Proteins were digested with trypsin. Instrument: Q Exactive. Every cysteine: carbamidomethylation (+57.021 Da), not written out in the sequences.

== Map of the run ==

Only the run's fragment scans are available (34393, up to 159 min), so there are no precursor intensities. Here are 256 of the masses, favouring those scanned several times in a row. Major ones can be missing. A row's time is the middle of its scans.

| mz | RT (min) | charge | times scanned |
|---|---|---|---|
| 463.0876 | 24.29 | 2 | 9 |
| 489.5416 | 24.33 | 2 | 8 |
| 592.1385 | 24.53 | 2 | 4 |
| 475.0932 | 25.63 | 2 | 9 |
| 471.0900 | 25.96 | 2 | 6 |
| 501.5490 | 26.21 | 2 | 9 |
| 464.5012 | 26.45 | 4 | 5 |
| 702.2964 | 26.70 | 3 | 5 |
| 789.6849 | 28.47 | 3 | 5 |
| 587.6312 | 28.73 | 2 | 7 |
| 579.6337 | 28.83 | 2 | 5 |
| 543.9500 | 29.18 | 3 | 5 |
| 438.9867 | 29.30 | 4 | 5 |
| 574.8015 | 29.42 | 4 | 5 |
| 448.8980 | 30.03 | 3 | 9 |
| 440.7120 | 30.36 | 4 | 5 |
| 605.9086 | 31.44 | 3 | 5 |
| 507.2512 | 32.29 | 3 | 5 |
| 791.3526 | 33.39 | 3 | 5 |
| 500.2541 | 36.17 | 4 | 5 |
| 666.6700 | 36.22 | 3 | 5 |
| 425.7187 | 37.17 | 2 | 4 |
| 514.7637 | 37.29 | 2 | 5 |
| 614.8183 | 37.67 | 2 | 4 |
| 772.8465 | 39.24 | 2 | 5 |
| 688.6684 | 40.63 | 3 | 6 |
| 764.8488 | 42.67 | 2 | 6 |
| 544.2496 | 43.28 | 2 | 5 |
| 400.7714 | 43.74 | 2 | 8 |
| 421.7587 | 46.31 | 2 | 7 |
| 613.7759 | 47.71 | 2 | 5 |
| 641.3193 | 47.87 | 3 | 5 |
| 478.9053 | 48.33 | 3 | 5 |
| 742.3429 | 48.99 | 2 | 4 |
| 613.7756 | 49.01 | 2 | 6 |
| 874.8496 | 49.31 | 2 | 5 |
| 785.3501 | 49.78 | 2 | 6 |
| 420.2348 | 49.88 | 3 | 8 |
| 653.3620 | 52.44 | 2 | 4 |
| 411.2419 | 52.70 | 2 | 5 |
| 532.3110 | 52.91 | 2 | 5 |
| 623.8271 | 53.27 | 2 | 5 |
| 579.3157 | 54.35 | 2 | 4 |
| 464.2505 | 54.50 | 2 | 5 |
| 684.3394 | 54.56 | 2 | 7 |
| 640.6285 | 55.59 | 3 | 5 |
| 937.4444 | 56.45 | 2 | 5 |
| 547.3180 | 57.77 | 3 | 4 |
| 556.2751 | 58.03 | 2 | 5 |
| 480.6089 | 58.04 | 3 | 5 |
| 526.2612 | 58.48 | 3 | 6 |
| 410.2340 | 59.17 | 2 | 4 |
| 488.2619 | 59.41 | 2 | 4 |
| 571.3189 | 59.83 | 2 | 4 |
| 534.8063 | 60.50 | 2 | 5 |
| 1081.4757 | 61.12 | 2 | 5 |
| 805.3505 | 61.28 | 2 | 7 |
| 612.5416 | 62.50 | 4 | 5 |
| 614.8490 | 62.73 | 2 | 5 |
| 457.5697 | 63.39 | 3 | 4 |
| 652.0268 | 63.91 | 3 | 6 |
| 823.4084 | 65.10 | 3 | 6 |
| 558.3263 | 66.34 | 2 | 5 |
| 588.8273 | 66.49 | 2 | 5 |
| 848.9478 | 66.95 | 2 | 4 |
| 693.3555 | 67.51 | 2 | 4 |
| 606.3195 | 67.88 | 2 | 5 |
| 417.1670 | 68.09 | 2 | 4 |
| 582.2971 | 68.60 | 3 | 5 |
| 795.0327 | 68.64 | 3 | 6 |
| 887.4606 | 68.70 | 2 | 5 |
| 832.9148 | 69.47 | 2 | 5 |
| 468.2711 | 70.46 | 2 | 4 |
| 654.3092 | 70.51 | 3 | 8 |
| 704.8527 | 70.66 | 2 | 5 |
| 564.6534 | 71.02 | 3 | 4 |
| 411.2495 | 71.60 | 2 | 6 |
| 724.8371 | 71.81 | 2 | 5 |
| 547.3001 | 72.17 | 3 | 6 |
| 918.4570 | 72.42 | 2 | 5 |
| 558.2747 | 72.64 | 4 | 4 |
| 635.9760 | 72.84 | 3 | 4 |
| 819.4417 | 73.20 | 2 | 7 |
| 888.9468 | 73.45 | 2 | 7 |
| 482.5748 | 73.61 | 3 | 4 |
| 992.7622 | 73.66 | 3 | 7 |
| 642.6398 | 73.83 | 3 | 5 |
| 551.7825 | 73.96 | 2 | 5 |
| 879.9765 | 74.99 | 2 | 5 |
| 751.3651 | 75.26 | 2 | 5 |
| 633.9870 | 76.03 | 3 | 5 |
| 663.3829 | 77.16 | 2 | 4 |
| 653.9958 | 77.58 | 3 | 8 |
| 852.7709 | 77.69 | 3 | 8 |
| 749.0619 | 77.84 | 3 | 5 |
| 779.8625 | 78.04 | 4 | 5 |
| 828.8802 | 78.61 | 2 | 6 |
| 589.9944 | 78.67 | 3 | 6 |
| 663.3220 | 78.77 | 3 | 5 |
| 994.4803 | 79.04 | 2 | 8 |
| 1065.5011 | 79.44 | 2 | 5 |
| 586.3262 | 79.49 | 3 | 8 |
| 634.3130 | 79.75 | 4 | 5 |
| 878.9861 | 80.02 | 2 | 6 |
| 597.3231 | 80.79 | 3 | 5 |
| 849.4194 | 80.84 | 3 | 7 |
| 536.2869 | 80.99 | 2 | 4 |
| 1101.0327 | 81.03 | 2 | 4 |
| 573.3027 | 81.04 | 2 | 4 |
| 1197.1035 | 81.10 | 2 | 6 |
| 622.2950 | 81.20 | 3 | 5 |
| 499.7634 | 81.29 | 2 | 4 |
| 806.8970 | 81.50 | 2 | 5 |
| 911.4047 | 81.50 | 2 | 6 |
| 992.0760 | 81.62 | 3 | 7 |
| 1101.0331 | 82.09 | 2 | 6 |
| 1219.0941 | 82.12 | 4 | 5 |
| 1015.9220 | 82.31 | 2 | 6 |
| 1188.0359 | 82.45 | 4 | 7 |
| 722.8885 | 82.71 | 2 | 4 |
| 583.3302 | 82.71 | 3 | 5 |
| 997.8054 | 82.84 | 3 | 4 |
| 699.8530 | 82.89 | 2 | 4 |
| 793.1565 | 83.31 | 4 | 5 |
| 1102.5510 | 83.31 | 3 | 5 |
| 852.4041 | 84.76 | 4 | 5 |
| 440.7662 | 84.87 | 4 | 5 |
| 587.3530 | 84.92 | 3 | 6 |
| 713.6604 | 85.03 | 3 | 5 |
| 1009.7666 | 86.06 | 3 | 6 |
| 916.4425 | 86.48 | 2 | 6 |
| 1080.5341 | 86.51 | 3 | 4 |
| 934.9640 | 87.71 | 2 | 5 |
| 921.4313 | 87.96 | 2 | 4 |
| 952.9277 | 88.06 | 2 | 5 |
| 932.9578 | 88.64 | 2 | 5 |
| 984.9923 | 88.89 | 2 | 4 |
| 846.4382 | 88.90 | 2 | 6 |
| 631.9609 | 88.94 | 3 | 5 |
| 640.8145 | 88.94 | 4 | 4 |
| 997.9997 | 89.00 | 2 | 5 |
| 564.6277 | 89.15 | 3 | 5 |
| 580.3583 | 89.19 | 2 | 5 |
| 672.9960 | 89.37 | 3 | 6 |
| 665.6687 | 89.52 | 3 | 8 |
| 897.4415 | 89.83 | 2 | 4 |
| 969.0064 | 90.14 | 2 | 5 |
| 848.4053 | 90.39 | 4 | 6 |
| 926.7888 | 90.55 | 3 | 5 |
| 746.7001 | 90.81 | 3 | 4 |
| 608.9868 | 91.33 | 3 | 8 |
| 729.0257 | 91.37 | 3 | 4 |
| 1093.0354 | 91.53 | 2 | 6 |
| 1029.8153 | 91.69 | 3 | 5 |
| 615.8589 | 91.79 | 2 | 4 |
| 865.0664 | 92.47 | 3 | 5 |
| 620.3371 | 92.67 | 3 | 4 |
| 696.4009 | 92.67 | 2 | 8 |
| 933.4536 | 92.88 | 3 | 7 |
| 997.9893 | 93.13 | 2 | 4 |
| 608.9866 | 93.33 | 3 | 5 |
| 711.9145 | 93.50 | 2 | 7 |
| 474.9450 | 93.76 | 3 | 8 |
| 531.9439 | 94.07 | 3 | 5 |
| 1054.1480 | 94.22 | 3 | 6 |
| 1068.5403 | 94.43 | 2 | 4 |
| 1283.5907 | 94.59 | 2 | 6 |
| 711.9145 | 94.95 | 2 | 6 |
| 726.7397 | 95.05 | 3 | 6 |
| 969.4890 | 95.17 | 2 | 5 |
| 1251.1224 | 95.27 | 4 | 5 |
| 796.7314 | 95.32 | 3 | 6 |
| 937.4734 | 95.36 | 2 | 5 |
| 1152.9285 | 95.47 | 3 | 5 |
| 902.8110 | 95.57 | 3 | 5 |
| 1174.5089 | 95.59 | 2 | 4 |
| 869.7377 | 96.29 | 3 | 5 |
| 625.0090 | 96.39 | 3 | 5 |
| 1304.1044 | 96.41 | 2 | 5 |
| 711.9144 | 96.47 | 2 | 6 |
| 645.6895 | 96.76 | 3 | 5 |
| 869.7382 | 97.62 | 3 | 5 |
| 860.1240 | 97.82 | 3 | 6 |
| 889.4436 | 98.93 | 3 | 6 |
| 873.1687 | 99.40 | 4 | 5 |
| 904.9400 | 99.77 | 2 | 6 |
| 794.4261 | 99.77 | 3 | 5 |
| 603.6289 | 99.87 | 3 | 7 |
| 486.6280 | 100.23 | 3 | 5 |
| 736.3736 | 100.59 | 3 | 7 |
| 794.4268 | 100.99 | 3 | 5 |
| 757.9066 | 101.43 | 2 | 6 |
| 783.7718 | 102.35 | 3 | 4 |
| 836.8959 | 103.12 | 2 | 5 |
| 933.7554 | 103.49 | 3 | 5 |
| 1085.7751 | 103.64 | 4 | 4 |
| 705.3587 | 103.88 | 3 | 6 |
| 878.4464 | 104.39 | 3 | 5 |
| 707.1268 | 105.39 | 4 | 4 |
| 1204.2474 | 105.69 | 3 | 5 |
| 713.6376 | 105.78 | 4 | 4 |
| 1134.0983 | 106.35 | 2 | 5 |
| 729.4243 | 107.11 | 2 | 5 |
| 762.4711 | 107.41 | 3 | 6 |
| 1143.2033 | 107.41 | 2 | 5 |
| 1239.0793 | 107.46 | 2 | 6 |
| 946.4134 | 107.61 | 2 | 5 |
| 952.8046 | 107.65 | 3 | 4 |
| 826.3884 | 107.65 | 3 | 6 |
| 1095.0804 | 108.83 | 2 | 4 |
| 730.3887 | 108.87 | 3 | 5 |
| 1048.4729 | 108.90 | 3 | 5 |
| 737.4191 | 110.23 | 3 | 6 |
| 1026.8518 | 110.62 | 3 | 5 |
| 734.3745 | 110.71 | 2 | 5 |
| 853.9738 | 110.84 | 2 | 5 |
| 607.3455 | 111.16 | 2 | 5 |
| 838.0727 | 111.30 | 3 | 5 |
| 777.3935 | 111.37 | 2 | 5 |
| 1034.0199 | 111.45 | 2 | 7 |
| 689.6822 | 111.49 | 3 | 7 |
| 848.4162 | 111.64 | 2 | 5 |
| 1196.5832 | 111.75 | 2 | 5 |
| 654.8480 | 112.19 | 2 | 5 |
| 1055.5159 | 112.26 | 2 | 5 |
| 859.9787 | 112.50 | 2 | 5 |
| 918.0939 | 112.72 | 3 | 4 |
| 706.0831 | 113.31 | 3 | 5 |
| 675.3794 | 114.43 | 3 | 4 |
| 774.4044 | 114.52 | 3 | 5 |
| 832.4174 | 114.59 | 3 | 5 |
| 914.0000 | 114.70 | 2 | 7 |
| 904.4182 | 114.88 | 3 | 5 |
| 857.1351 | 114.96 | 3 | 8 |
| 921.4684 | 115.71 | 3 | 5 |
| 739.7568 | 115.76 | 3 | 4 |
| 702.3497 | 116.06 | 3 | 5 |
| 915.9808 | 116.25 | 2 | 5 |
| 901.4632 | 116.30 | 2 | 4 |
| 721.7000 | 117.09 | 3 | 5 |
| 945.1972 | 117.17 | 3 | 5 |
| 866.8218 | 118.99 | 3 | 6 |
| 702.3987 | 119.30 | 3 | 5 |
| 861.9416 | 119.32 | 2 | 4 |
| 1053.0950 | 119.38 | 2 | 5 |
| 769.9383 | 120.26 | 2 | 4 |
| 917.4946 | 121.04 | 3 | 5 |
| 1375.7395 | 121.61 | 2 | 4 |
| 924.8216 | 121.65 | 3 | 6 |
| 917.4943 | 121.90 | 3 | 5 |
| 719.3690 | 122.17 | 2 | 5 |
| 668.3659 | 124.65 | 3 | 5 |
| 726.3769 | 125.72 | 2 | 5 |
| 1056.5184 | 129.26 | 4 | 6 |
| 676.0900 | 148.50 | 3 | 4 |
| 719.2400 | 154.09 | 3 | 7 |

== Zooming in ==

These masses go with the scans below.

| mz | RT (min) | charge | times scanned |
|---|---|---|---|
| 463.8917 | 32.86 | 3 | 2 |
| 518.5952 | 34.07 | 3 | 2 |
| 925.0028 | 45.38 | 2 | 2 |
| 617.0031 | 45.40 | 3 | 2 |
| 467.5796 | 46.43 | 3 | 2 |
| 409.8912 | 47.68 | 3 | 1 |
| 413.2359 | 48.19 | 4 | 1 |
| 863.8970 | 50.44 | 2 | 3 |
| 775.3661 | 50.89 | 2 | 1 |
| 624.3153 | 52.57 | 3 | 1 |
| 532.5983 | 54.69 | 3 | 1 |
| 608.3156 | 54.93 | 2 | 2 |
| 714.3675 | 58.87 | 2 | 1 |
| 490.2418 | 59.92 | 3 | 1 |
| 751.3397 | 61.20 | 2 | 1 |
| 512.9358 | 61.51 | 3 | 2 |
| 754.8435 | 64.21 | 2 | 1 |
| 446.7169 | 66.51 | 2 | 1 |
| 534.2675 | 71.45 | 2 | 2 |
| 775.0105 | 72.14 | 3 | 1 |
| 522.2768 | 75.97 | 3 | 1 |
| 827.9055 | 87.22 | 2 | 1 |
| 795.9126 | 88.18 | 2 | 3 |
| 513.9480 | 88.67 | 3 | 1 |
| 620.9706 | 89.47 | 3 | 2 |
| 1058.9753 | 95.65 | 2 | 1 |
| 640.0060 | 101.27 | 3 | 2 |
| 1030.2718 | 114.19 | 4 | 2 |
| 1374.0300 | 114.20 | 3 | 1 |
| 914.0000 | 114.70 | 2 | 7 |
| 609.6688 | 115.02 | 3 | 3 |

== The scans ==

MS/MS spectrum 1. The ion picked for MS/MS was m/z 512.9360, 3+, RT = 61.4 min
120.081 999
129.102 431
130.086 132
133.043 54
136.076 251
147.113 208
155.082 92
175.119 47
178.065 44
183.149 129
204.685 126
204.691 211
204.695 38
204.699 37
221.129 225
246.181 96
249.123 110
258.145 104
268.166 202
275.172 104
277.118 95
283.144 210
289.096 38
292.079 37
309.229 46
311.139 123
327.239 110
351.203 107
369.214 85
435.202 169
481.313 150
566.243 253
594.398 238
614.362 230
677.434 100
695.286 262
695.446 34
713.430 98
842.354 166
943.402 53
Interpreted peaks: 120.081: F immonium, 129.102: y1-H2O, 130.086: y1-NH3, 133.043: C(cam) immonium, 147.113: y1, 155.082: internal PG, 221.129: internal TF-CO, 249.123: internal TF, 258.145: y2-NH3, 268.166: internal PGL, 275.172: y2, 277.118: internal FE, 289.096: internal CQ, 292.079: internal MC, 309.229: b3-H2O, 327.239: b3, 369.214: internal PGLT, 435.202: y3, 481.313: b5, 566.243: y4, 594.398: b6, 677.434: b7-H2O, 695.286: y5, 695.446: b7, 842.354: y6, 943.402: y7
Match: KVVPGLTFEMCQK
Probability correct: 99%

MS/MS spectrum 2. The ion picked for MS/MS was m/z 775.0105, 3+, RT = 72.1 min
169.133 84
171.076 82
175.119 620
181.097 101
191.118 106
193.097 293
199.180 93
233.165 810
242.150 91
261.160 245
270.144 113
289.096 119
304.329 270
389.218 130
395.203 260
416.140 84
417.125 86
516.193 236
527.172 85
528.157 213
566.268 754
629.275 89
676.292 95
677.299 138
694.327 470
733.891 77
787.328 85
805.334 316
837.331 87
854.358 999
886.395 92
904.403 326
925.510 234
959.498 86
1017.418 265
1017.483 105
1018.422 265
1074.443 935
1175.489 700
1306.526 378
Interpreted peaks: 175.119: y1, 233.165: a2, 242.150: internal LQ, 261.160: b2, 289.096: internal CQ, 389.218: b3, 395.203: y3, 416.140: internal QDGD, 417.125: internal DGDE, 566.268: y5, 676.292: b6, 677.299: y6-NH3, 694.327: y6, 787.328: b7-H2O, 805.334: b7, 837.331: y7-NH3, 854.358: y7, 886.395: b8-H2O, 904.403: b8, 1017.418: y8, 1017.483: b9, 1018.422: y8 13C, 1074.443: y9, 1175.489: y10, 1306.526: y11
Match: FLQDGDEVIMTGYCQGNGYR
Probability correct: 99%

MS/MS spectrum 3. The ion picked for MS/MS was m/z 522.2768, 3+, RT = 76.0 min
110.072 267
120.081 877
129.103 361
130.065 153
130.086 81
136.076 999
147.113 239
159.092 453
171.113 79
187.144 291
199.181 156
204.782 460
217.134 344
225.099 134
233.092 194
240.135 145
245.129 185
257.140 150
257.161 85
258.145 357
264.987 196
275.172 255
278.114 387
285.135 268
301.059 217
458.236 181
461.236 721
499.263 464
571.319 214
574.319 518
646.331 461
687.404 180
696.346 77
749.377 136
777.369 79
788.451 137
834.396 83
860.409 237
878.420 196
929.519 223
Interpreted peaks: 120.081: F immonium, 129.103: y1-H2O, 130.086: y1-NH3, 147.113: y1, 171.113: internal LG, 257.161: y2-H2O, 258.145: y2-NH3, 275.172: y2, 461.236: y4, 499.263: b4, 574.319: y5, 646.331: b5, 687.404: y6, 749.377: a6, 777.369: b6, 788.451: y7, 860.409: b7-H2O, 878.420: b7
Match: IRNDFMTLLGEQK
Probability correct: 99%

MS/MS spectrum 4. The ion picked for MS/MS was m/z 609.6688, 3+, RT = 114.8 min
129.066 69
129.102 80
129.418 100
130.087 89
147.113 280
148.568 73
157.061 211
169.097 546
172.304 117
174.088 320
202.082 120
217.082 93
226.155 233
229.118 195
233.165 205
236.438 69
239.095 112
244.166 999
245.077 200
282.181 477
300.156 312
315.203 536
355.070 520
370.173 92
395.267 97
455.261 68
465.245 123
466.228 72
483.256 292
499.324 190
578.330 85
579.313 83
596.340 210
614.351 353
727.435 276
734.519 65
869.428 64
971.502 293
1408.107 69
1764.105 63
Interpreted peaks: 129.102: y1-H2O, 130.087: y1-NH3, 147.113: y1, 169.097: internal PA, 174.088: a2, 202.082: b2, 217.082: internal DE-CO, 226.155: y2-H2O, 229.118: internal ID, 244.166: y2, 245.077: internal DE, 282.181: internal PAI, 300.156: internal IDA, 315.203: y3, 370.173: b4, 395.267: internal PAII, 455.261: a5, 465.245: b5-H2O, 466.228: b5-NH3, 483.256: b5, 499.324: y5, 578.330: b6-H2O, 579.313: b6-NH3, 596.340: b6, 614.351: y6, 727.435: y7
Match: NSPAIIFIDEIDAIAPK
Probability correct: 99%

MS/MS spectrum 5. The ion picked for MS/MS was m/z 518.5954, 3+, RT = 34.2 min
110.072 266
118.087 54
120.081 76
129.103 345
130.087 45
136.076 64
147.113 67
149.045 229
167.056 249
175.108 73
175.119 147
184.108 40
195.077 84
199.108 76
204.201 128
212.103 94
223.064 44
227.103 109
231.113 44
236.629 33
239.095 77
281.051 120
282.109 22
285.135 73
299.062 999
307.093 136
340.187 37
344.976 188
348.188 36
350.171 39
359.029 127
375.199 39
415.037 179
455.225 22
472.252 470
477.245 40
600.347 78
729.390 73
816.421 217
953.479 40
Interpreted peaks: 110.072: H immonium, 120.081: F immonium, 175.119: y1, 184.108: a2, 195.077: b2-NH3, 212.103: b2, 236.629: y4++, 340.187: internal PEI, 375.199: y3, 455.225: y4-NH3, 472.252: y4, 477.245: y8++, 600.347: y5, 729.390: y6, 816.421: y7, 953.479: y8
Match: NPEIFHSEKPAER
Probability correct: 99%

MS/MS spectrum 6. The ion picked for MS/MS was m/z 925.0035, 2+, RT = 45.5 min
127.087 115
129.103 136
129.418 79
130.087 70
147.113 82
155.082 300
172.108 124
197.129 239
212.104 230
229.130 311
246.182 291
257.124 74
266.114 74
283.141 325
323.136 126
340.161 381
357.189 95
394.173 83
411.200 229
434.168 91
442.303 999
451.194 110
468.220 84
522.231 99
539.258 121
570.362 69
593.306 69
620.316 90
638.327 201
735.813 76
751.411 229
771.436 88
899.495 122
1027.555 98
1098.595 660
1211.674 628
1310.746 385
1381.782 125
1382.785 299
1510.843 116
Interpreted peaks: 127.087: a2, 129.103: y1-H2O, 130.087: y1-NH3, 147.113: y1, 155.082: b2, 197.129: internal PV, 212.104: b3, 229.130: internal QQ-CO, 246.182: y2, 257.124: internal QQ, 283.141: internal PGQ, 323.136: b4-NH3, 340.161: b4, 411.200: internal PGQQ, 442.303: y4, 451.194: b5-NH3, 468.220: b5, 522.231: b6-NH3, 539.258: b6, 570.362: y6, 620.316: b7-H2O, 638.327: b7, 751.411: b8, 771.436: y8, 899.495: y9, 1027.555: y10, 1098.595: y11, 1211.674: y12, 1310.746: y13, 1381.782: y14
Match: GPGQQAVIAQQNSGAPVVK
Probability correct: 99%

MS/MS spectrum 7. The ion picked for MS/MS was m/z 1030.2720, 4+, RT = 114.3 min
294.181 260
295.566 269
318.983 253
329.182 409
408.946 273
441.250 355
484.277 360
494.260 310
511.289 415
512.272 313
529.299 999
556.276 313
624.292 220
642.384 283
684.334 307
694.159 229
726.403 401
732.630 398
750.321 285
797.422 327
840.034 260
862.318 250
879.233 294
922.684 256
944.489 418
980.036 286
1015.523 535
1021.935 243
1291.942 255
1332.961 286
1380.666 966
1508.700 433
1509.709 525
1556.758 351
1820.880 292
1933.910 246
Interpreted peaks: 294.181: y2, 329.182: internal ITN, 441.250: y3, 511.289: b5-H2O, 512.272: b5-NH3, 529.299: b5, 556.276: y4, 642.384: b6, 684.334: y5, 726.403: b7-NH3, 797.422: y6, 944.489: y7, 1015.523: y8, 1508.700: y12, 1509.709: y12 13C, 1933.910: y16
Match: SITNLLTPCYSGGKPSGALGPINPTIESNYAFLQDFFK
Probability correct: 90%

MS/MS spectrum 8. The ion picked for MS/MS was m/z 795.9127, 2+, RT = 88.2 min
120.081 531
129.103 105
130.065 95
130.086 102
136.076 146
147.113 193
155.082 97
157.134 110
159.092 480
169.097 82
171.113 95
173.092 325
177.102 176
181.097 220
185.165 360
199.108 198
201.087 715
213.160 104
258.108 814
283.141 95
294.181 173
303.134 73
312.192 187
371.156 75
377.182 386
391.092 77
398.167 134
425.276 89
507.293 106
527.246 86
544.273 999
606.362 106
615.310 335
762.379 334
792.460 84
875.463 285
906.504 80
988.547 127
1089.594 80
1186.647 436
Interpreted peaks: 120.081: F immonium, 129.103: y1-H2O, 130.086: y1-NH3, 147.113: y1, 169.097: internal AP, 171.113: internal PT-CO, 173.092: a2, 181.097: internal PT-H2O, 199.108: internal PT, 201.087: b2, 258.108: b3, 283.141: internal PAN, 294.181: internal PTI-H2O, 312.192: internal PTI, 398.167: internal PAND, 425.276: internal PTIL, 527.246: y5-NH3, 544.273: y5, 615.310: y6, 762.379: y7, 875.463: y8, 988.547: y9, 1089.594: y10, 1186.647: y11
Match: AEGFPTILFAPANDK
Probability correct: 99%

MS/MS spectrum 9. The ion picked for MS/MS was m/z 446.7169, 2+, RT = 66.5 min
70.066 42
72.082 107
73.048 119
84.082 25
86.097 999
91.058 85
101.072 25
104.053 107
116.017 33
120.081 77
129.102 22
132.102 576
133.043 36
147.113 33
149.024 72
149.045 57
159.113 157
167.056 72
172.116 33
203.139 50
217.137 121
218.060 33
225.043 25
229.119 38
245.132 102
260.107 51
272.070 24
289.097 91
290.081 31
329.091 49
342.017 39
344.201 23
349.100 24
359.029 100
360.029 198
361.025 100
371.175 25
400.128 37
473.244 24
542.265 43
Interpreted peaks: 72.082: V immonium, 86.097: L/I immonium, 104.053: M immonium, 132.102: y1, 133.043: C(cam) immonium, 203.139: y2, 217.137: a2, 218.060: internal CG, 229.119: internal VE, 245.132: b2, 272.070: internal EC-H2O, 289.097: internal CGA, 290.081: internal EC, 344.201: b3, 473.244: b4
Match: MLVECGAL
Probability correct: 65%

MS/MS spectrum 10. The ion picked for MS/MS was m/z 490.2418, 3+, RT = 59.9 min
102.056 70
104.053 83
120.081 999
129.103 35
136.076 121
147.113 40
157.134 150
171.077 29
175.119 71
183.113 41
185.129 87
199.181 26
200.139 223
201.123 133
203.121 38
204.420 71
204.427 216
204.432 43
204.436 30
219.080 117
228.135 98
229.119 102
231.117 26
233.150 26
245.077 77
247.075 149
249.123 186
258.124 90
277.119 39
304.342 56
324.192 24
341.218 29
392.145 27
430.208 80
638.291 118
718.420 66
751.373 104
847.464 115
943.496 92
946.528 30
Interpreted peaks: 102.056: E immonium, 104.053: M immonium, 120.081: F immonium, 129.103: y1-H2O, 147.113: y1, 249.123: a2, 277.119: b2, 392.145: b3, 718.420: y6, 847.464: y7, 946.528: y8
Match: FEDMVENLTSRK
Probability correct: 90%

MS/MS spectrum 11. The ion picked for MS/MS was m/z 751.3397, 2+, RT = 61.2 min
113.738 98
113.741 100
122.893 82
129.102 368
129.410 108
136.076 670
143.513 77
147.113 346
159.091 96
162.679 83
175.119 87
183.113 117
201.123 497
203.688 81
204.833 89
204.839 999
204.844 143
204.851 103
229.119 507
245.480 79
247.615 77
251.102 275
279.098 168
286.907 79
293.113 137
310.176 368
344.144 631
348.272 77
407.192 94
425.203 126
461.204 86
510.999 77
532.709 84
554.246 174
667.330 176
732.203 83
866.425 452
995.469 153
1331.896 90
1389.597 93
Interpreted peaks: 129.102: y1-H2O, 136.076: Y immonium, 147.113: y1, 201.123: a2, 229.119: b2, 251.102: internal DY-CO, 279.098: internal DY, 293.113: internal YE, 310.176: y2, 344.144: b3, 407.192: y3-H2O, 425.203: y3, 554.246: y4, 667.330: y5, 866.425: y7, 995.469: y8
Match: IDDYEAQLEDYK
Probability correct: 99%

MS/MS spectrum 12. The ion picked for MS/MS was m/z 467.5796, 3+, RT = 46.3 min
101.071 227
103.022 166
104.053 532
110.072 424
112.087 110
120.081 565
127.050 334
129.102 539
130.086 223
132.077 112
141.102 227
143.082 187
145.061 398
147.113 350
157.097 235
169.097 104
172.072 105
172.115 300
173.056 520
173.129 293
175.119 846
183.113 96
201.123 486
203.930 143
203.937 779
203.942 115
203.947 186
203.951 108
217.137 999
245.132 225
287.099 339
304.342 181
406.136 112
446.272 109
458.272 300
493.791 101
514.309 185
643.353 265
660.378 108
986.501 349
Interpreted peaks: 101.071: Q immonium, 112.087: R-NH3 immonium, 145.061: a2, 173.056: b2, 175.119: y1, 287.099: b3, 458.272: y8++, 493.791: y9++, 514.309: y4-NH3, 643.353: y12++, 660.378: y5
Match: DGNQAAAIESLRR
Probability correct: 99%

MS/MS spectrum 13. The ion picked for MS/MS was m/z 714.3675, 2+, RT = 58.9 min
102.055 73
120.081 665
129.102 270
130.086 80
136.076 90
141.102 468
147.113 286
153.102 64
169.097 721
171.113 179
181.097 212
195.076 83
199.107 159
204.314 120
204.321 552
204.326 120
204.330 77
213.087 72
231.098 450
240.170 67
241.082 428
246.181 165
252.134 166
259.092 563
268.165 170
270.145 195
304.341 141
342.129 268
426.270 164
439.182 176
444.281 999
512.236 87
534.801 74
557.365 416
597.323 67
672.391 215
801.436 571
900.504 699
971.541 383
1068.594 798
Interpreted peaks: 102.055: a1, 129.102: y1-H2O, 130.086: y1-NH3, 141.102: internal PA-CO, 147.113: y1, 169.097: internal PA, 171.113: internal AV, 181.097: internal TP-H2O, 199.107: internal TP, 231.098: a2, 241.082: b2-H2O, 246.181: y2, 252.134: internal TPA-H2O, 259.092: b2, 268.165: internal PAV, 270.145: internal TPA, 342.129: b3-H2O, 426.270: y4-H2O, 439.182: b4-H2O, 444.281: y4, 512.236: internal PAVED, 534.801: y10++, 557.365: y5, 672.391: y6, 801.436: y7, 900.504: y8, 971.541: y9, 1068.594: y10
Match: EETPAVEDLPTVK
Probability correct: 99%

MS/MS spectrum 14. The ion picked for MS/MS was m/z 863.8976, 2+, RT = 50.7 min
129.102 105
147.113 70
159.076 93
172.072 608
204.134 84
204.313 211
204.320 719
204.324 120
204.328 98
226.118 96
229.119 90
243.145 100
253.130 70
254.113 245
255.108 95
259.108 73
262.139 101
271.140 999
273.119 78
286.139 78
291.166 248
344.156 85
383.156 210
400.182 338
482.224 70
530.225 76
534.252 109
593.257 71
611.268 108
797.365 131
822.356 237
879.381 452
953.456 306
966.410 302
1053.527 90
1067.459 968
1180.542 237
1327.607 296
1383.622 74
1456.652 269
Interpreted peaks: 129.102: y1-H2O, 147.113: y1, 172.072: b2, 204.134: y2, 229.119: internal VE, 243.145: a3, 253.130: b3-H2O, 254.113: b3-NH3, 271.140: b3, 286.139: internal GVE, 291.166: y3, 383.156: b4-NH3, 400.182: b4, 530.225: b5-NH3, 534.252: y5, 822.356: y8, 879.381: y9, 966.410: y10, 1067.459: y11, 1180.542: y12, 1327.607: y13, 1456.652: y14
Match: NGVEFITSGSSNNESGK
Probability correct: 99%
Probable co-eluting peptide: TGGGASEDVGVSVEGYDK/2 at m/z 863.89, with 159.076: b2, 262.139: y2, 273.119: b4, 344.156: b5, 482.224: y4, 611.268: y5, 797.365: y7, 953.456: y9, 1383.622: y13

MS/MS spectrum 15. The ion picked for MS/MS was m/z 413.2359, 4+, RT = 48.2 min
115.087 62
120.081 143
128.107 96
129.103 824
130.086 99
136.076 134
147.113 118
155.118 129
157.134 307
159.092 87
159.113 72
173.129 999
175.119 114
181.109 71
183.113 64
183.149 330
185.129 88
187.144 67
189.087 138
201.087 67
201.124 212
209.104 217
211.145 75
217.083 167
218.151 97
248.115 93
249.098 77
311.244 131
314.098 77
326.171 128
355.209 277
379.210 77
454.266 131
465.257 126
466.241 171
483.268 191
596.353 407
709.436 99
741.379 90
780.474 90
Interpreted peaks: no ion series assigned
Match: no confident match

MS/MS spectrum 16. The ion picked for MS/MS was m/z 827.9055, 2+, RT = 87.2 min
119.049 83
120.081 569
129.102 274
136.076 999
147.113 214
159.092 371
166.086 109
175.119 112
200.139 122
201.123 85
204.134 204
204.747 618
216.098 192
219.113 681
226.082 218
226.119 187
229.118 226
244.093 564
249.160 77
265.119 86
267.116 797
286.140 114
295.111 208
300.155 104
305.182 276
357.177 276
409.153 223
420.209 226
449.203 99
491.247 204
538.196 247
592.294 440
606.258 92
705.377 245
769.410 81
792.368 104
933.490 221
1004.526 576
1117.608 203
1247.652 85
Interpreted peaks: 129.102: y1-H2O, 136.076: Y immonium, 147.113: y1, 201.123: internal DL-CO, 204.134: y2, 216.098: internal NE-CO, 226.082: internal NE-H2O, 229.118: internal DL, 244.093: internal NE, 267.116: a2, 295.111: b2, 300.155: internal IAD, 305.182: y3, 357.177: internal NEI, 409.153: b3, 420.209: y4, 491.247: y5, 538.196: b4, 592.294: y6, 705.377: y7, 933.490: y9, 1004.526: y10, 1117.608: y11
Match: YMNEIADLITADTGK
Probability correct: 99%

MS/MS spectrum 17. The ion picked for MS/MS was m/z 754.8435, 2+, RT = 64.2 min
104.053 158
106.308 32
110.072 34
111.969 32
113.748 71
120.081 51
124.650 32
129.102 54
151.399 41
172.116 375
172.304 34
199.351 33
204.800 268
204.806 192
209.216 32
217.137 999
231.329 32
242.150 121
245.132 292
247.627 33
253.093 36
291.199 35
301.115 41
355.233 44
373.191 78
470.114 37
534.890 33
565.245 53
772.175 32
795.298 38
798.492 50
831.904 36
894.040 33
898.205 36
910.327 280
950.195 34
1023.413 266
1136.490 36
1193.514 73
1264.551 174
Interpreted peaks: 104.053: M immonium, 129.102: y1-H2O, 217.137: a2, 242.150: internal IAG, 245.132: b2, 355.233: internal IAGL, 373.191: b4, 565.245: y5, 795.298: y7, 910.327: y8, 1023.413: y9, 1136.490: y10, 1193.514: y11, 1264.551: y12
Match: MIAGLLDDDDDTSK
Probability correct: 99%

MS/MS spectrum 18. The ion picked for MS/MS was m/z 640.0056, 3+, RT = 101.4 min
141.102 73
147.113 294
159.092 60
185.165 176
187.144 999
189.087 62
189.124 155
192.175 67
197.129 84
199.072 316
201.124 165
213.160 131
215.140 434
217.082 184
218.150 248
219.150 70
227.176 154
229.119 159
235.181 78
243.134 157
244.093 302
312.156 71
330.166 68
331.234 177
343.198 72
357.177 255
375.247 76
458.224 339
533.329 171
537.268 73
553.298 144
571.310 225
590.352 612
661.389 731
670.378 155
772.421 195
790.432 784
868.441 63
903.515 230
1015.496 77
Interpreted peaks: 147.113: y1, 185.165: internal IV-CO, 187.144: a2, 189.087: internal ES-CO, 197.129: b2-H2O, 199.072: internal ES-H2O, 201.124: y2-NH3, 213.160: internal IV, 215.140: b2, 217.082: internal ES, 218.150: y2, 229.119: internal DI, 243.134: internal EL, 244.093: internal QD, 312.156: internal SEL-H2O, 330.166: internal SEL, 331.234: y3, 343.198: b3, 357.177: internal LQD, 458.224: b4, 533.329: y5, 553.298: b5-H2O, 571.310: b5, 590.352: y6, 661.389: y7, 670.378: b6, 772.421: y8-H2O, 790.432: y8, 868.441: b8-H2O, 903.515: y9, 1015.496: b9
Match: TLQDIVESELEAGTTLAK
Probability correct: 99%

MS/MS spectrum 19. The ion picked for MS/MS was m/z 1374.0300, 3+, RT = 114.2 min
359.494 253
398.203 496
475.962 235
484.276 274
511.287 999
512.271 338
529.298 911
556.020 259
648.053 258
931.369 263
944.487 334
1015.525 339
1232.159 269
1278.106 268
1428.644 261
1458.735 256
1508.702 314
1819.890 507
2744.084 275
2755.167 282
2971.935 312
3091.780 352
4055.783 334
Interpreted peaks: 398.203: b4-H2O, 511.287: b5-H2O, 512.271: b5-NH3, 529.298: b5, 944.487: y7, 1015.525: y8, 1508.702: y12, 1819.890: y15
Match: SITNLLTPCYSGGKPSGALGPINPTIESNYAFLQDFFK picked at isotope +2
Probability correct: 60%

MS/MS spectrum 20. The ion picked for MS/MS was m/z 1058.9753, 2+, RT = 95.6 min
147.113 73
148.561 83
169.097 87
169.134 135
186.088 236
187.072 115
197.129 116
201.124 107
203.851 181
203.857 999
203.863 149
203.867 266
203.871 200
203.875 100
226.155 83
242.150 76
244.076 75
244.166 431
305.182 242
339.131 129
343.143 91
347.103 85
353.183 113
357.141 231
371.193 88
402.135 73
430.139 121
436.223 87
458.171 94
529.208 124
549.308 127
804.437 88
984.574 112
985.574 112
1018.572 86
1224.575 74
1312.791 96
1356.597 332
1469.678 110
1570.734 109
Interpreted peaks: 147.113: y1, 187.072: b2, 305.182: y3, 347.103: b3, 430.139: b4-H2O, 436.223: y4, 529.208: b5-H2O, 549.308: y5, 1356.597: y12, 1469.678: y13, 1570.734: y14
Match: ADCTVTISDDDFVELMTGK
Probability correct: 99%

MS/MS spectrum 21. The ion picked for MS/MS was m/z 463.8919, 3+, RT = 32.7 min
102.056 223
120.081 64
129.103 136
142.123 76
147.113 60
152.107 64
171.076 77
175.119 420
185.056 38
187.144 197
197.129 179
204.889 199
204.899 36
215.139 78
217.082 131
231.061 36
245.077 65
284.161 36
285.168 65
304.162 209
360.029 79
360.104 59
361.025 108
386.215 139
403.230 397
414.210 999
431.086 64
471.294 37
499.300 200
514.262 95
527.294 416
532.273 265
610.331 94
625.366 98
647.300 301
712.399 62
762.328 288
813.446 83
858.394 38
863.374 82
Interpreted peaks: no ion series assigned
Match: no confident match

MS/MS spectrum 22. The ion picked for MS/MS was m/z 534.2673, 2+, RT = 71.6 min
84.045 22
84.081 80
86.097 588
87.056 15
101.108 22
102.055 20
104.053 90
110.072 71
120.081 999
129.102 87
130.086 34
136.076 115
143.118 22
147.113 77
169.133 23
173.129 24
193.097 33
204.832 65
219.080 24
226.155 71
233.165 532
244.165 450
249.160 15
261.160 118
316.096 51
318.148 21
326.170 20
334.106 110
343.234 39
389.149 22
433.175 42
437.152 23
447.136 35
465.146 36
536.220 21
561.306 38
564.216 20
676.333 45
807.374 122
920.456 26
Interpreted peaks: 84.081: K-NH3 immonium, 86.097: L/I immonium, 101.108: K immonium, 104.053: M immonium, 120.081: F immonium, 129.102: y1-H2O, 130.086: y1-NH3, 147.113: y1, 219.080: internal SM, 226.155: y2-H2O, 233.165: a2, 244.165: y2, 261.160: b2, 316.096: internal MDS-H2O, 318.148: internal SMV, 334.106: internal MDS, 343.234: y3, 433.175: internal DSMV, 465.146: internal MDSM, 561.306: y5, 676.333: y6, 807.374: y7, 920.456: y8
Match: FLMDSMVPK
Probability correct: 75%

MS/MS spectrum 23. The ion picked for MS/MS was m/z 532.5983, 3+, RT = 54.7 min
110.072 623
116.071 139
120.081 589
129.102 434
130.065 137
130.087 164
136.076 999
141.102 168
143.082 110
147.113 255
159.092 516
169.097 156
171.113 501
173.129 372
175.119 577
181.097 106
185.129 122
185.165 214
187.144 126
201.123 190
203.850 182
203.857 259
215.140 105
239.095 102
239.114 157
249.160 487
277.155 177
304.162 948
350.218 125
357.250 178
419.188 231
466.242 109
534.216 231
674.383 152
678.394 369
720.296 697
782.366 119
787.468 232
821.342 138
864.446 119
Interpreted peaks: 110.072: H immonium, 159.092: W immonium, 175.119: y1, 185.165: a2, 187.144: internal TL-CO, 215.140: internal TL, 239.114: internal HT, 304.162: y2, 350.218: b3, 419.188: y3, 466.242: internal HTLN, 534.216: y4, 678.394: b6, 720.296: y5, 821.342: y6
Match: VLHTLNPTWDDER
Probability correct: 99%

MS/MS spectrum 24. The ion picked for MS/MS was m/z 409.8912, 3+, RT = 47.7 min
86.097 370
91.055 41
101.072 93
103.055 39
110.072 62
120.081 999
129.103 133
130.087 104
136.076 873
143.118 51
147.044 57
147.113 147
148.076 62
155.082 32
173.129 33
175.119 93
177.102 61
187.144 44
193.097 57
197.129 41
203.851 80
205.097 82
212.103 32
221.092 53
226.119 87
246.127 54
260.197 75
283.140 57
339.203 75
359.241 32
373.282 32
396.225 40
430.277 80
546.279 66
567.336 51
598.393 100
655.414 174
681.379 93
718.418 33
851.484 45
Interpreted peaks: 86.097: L/I immonium, 110.072: H immonium, 120.081: F immonium, 175.119: y1, 177.102: a2, 205.097: b2, 359.241: y3, 430.277: y4, 567.336: y5, 681.379: y6, 851.484: y8
Match: FGATGLNHALAR
Probability correct: 99%

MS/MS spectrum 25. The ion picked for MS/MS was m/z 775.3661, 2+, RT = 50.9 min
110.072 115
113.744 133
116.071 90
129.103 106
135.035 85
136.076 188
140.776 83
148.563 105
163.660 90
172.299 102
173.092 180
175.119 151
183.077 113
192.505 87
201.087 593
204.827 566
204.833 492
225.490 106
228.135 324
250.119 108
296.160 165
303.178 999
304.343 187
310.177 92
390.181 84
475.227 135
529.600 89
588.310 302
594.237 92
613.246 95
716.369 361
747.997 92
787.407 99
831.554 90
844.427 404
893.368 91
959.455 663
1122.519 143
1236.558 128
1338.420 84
Interpreted peaks: 136.076: Y immonium, 173.092: a2, 175.119: y1, 183.077: b2-H2O, 201.087: b2, 228.135: internal LN, 296.160: b3-H2O, 303.178: y2, 475.227: y4, 588.310: y5, 716.369: y6, 787.407: y7, 844.427: y8, 959.455: y9, 1122.519: y10, 1236.558: y11
Match: EALNYDGAQLGDQR
Probability correct: 99%

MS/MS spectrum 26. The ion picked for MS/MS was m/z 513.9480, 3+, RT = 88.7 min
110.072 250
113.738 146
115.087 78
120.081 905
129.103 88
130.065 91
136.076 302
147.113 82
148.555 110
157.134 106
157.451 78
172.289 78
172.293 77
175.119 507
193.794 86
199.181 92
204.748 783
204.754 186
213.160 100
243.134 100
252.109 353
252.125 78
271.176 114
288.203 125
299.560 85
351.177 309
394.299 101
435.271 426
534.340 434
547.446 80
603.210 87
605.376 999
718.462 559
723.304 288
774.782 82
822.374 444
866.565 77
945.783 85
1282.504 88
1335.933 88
Interpreted peaks: 110.072: H immonium, 120.081: F immonium, 175.119: y1, 213.160: internal VL, 252.109: b2, 271.176: y2-NH3, 288.203: y2, 351.177: b3, 435.271: y3, 534.340: y4, 605.376: y5, 718.462: y6, 723.304: b7, 822.374: b8
Match: NHVGEADVLAVFLR
Probability correct: 99%

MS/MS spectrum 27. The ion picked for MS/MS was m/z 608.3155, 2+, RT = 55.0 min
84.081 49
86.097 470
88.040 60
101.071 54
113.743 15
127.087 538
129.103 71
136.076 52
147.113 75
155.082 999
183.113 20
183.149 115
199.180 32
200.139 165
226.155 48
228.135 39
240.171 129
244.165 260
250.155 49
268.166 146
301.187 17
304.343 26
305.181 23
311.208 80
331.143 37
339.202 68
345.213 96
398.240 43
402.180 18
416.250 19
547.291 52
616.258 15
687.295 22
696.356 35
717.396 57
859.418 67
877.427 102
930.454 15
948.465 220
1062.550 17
Interpreted peaks: 84.081: K-NH3 immonium, 86.097: L/I immonium, 127.087: a2, 129.103: y1-H2O, 147.113: y1, 155.082: b2, 226.155: y2-H2O, 240.171: a3, 244.165: y2, 250.155: b3-H2O, 268.166: b3, 311.208: a4, 331.143: internal CGI, 339.202: b4, 345.213: y3, 398.240: y4-H2O, 402.180: internal IACG, 416.250: y4, 547.291: y5, 717.396: y7, 859.418: y8-H2O, 877.427: y8, 930.454: y9-H2O, 948.465: y9
Match: GPIACGIMATPK
Probability correct: 99%

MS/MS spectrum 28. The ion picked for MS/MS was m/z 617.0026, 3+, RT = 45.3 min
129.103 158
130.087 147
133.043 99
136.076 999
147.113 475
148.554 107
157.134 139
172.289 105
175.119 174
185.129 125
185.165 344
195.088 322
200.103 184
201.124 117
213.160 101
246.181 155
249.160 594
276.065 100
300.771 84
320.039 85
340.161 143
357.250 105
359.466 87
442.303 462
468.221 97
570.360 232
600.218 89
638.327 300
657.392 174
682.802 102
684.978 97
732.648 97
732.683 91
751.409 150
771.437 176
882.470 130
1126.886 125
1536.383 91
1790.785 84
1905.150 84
Same neutral mass as scan 6, in a different charge state and at about the same time. Recurring here: scan 6's b5, b7, b8, y1, y2, y4, y6 and y8.
Interpreted peaks: 129.103: y1-H2O, 130.087: y1-NH3, 147.113: y1, 246.181: y2, 340.161: b4, 442.303: y4, 468.221: b5, 570.360: y6, 638.327: b7, 657.392: y7, 751.409: b8, 771.437: y8, 882.470: y9-NH3
Match: GPGQQAVIAQQNSGAPVVK
Probability correct: 99%

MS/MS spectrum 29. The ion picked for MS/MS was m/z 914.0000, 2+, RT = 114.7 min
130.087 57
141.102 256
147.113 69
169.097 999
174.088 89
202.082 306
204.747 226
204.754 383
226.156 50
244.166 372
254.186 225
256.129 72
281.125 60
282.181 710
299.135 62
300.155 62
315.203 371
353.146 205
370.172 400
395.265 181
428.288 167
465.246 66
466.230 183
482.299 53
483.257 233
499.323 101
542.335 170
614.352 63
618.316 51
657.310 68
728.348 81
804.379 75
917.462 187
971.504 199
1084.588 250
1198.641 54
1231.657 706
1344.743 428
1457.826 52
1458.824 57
Same neutral mass as scan 4, at another charge and at about the same time. Shared peaks include that scan's b2, b4, b5, y1, y2, y3, y5 and y6.
Interpreted peaks: 130.087: y1-NH3, 141.102: internal PA-CO, 147.113: y1, 169.097: internal PA, 174.088: a2, 202.082: b2, 226.156: y2-H2O, 244.166: y2, 256.129: internal SPA, 281.125: b3-H2O, 282.181: internal PAI, 299.135: b3, 300.155: internal IDA, 315.203: y3, 353.146: b4-NH3, 370.172: b4, 395.265: internal PAII, 428.288: y4, 465.246: b5-H2O, 466.230: b5-NH3, 482.299: y5-NH3, 483.257: b5, 499.323: y5, 542.335: internal PAIIF, 614.352: y6, 1084.588: y10, 1231.657: y11, 1344.743: y12, 1457.826: y13, 1458.824: y13 13C
Match: NSPAIIFIDEIDAIAPK
Probability correct: 99%

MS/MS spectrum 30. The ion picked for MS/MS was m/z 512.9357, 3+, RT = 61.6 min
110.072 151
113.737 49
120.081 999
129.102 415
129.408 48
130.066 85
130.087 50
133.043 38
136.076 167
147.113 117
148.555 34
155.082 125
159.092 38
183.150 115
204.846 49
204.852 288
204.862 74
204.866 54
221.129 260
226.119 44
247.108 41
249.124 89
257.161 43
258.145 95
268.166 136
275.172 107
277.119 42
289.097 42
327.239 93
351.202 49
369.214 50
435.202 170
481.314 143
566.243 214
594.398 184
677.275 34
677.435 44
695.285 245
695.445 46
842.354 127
The same precursor as scan 1 and at about the same time. The peaks in common include that scan's b6, b7, y1, y2, y3, y4, y5 and y6.
Interpreted peaks: 120.081: F immonium, 129.102: y1-H2O, 130.087: y1-NH3, 133.043: C(cam) immonium, 147.113: y1, 155.082: internal PG, 221.129: internal TF-CO, 249.124: internal TF, 257.161: y2-H2O, 258.145: y2-NH3, 268.166: internal PGL, 275.172: y2, 277.119: internal FE, 289.097: internal CQ, 327.239: b3, 369.214: internal PGLT, 435.202: y3, 481.314: b5, 566.243: y4, 594.398: b6, 677.275: y5-H2O, 677.435: b7-H2O, 695.285: y5, 695.445: b7, 842.354: y6
Match: KVVPGLTFEMCQK
Probability correct: 99%

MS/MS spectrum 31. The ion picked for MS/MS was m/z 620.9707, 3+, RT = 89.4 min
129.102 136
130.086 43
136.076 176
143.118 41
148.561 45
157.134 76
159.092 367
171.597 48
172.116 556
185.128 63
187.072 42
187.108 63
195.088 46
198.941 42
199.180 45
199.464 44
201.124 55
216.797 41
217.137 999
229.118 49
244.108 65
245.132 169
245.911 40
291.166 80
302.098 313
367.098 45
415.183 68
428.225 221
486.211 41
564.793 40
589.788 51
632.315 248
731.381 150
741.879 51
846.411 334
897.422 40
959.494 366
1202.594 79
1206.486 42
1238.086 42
Interpreted peaks: 129.102: y1-H2O, 130.086: y1-NH3, 157.134: internal LA-CO, 159.092: W immonium, 185.128: internal LA, 187.072: internal AD, 195.088: internal HG, 201.124: internal DL-CO, 217.137: a2, 229.118: internal DL, 244.108: internal GW, 245.132: b2, 291.166: y3, 302.098: internal ADD, 415.183: internal LADD, 428.225: y4, 632.315: y6, 731.381: y7, 846.411: y8, 959.494: y9, 1202.594: y11
Match: MLADDLGWIDVGFHGSK
Probability correct: 99%

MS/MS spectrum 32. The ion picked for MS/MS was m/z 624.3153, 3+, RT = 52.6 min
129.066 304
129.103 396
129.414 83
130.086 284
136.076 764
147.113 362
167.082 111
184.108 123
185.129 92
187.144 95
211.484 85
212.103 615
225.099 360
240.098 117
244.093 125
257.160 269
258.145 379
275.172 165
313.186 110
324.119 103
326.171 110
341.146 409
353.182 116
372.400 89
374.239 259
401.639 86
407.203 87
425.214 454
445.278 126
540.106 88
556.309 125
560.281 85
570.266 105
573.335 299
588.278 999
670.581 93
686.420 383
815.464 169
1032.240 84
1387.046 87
Interpreted peaks: 129.103: y1-H2O, 130.086: y1-NH3, 136.076: Y immonium, 147.113: y1, 184.108: internal PN-CO, 212.103: internal PN, 225.099: b2, 244.093: internal NE, 257.160: y2-H2O, 258.145: y2-NH3, 275.172: y2, 313.186: internal LQA, 341.146: internal PNE, 374.239: y3, 407.203: b4-H2O, 425.214: b4, 445.278: y4, 556.309: y5-NH3, 560.281: a5, 570.266: b5-H2O, 573.335: y5, 588.278: b5, 686.420: y6, 815.464: y7
Match: HSSIYPNEQELQAVQK
Probability correct: 99%

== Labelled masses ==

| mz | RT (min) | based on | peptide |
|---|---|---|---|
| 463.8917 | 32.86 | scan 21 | unknown |
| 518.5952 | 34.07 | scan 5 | NPEIFHSEKPAER |
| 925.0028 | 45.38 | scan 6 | GPGQQAVIAQQNSGAPVVK |
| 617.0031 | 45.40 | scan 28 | GPGQQAVIAQQNSGAPVVK |
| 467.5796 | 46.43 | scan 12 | DGNQAAAIESLRR |
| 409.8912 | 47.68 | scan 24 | FGATGLNHALAR |
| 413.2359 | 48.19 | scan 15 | unknown |
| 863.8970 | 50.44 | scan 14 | NGVEFITSGSSNNESGK |
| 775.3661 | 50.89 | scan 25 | EALNYDGAQLGDQR |
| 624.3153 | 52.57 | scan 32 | HSSIYPNEQELQAVQK |
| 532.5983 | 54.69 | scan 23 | VLHTLNPTWDDER |
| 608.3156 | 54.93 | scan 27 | GPIACGIMATPK |
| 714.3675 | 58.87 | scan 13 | EETPAVEDLPTVK |
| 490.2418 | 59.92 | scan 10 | FEDMVENLTSRK |
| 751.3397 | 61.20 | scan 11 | IDDYEAQLEDYK |
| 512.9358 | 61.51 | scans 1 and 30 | KVVPGLTFEMCQK |
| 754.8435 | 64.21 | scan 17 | MIAGLLDDDDDTSK |
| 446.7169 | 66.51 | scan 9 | MLVECGAL (uncertain) |
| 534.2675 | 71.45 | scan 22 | FLMDSMVPK (uncertain) |
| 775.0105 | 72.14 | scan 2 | FLQDGDEVIMTGYCQGNGYR |
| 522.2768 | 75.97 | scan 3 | IRNDFMTLLGEQK |
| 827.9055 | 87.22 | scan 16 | YMNEIADLITADTGK |
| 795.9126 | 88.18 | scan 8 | AEGFPTILFAPANDK |
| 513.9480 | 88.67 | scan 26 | NHVGEADVLAVFLR |
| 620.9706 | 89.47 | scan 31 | MLADDLGWIDVGFHGSK |
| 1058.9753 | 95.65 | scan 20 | ADCTVTISDDDFVELMTGK |
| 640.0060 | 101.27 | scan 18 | TLQDIVESELEAGTTLAK |
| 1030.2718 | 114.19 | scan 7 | SITNLLTPCYSGGKPSGALGPINPTIESNYAFLQDFFK |
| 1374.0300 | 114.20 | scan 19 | SITNLLTPCYSGGKPSGALGPINPTIESNYAFLQDFFK picked at isotope +2 (uncertain) |
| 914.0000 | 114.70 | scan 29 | NSPAIIFIDEIDAIAPK |
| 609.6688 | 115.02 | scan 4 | NSPAIIFIDEIDAIAPK |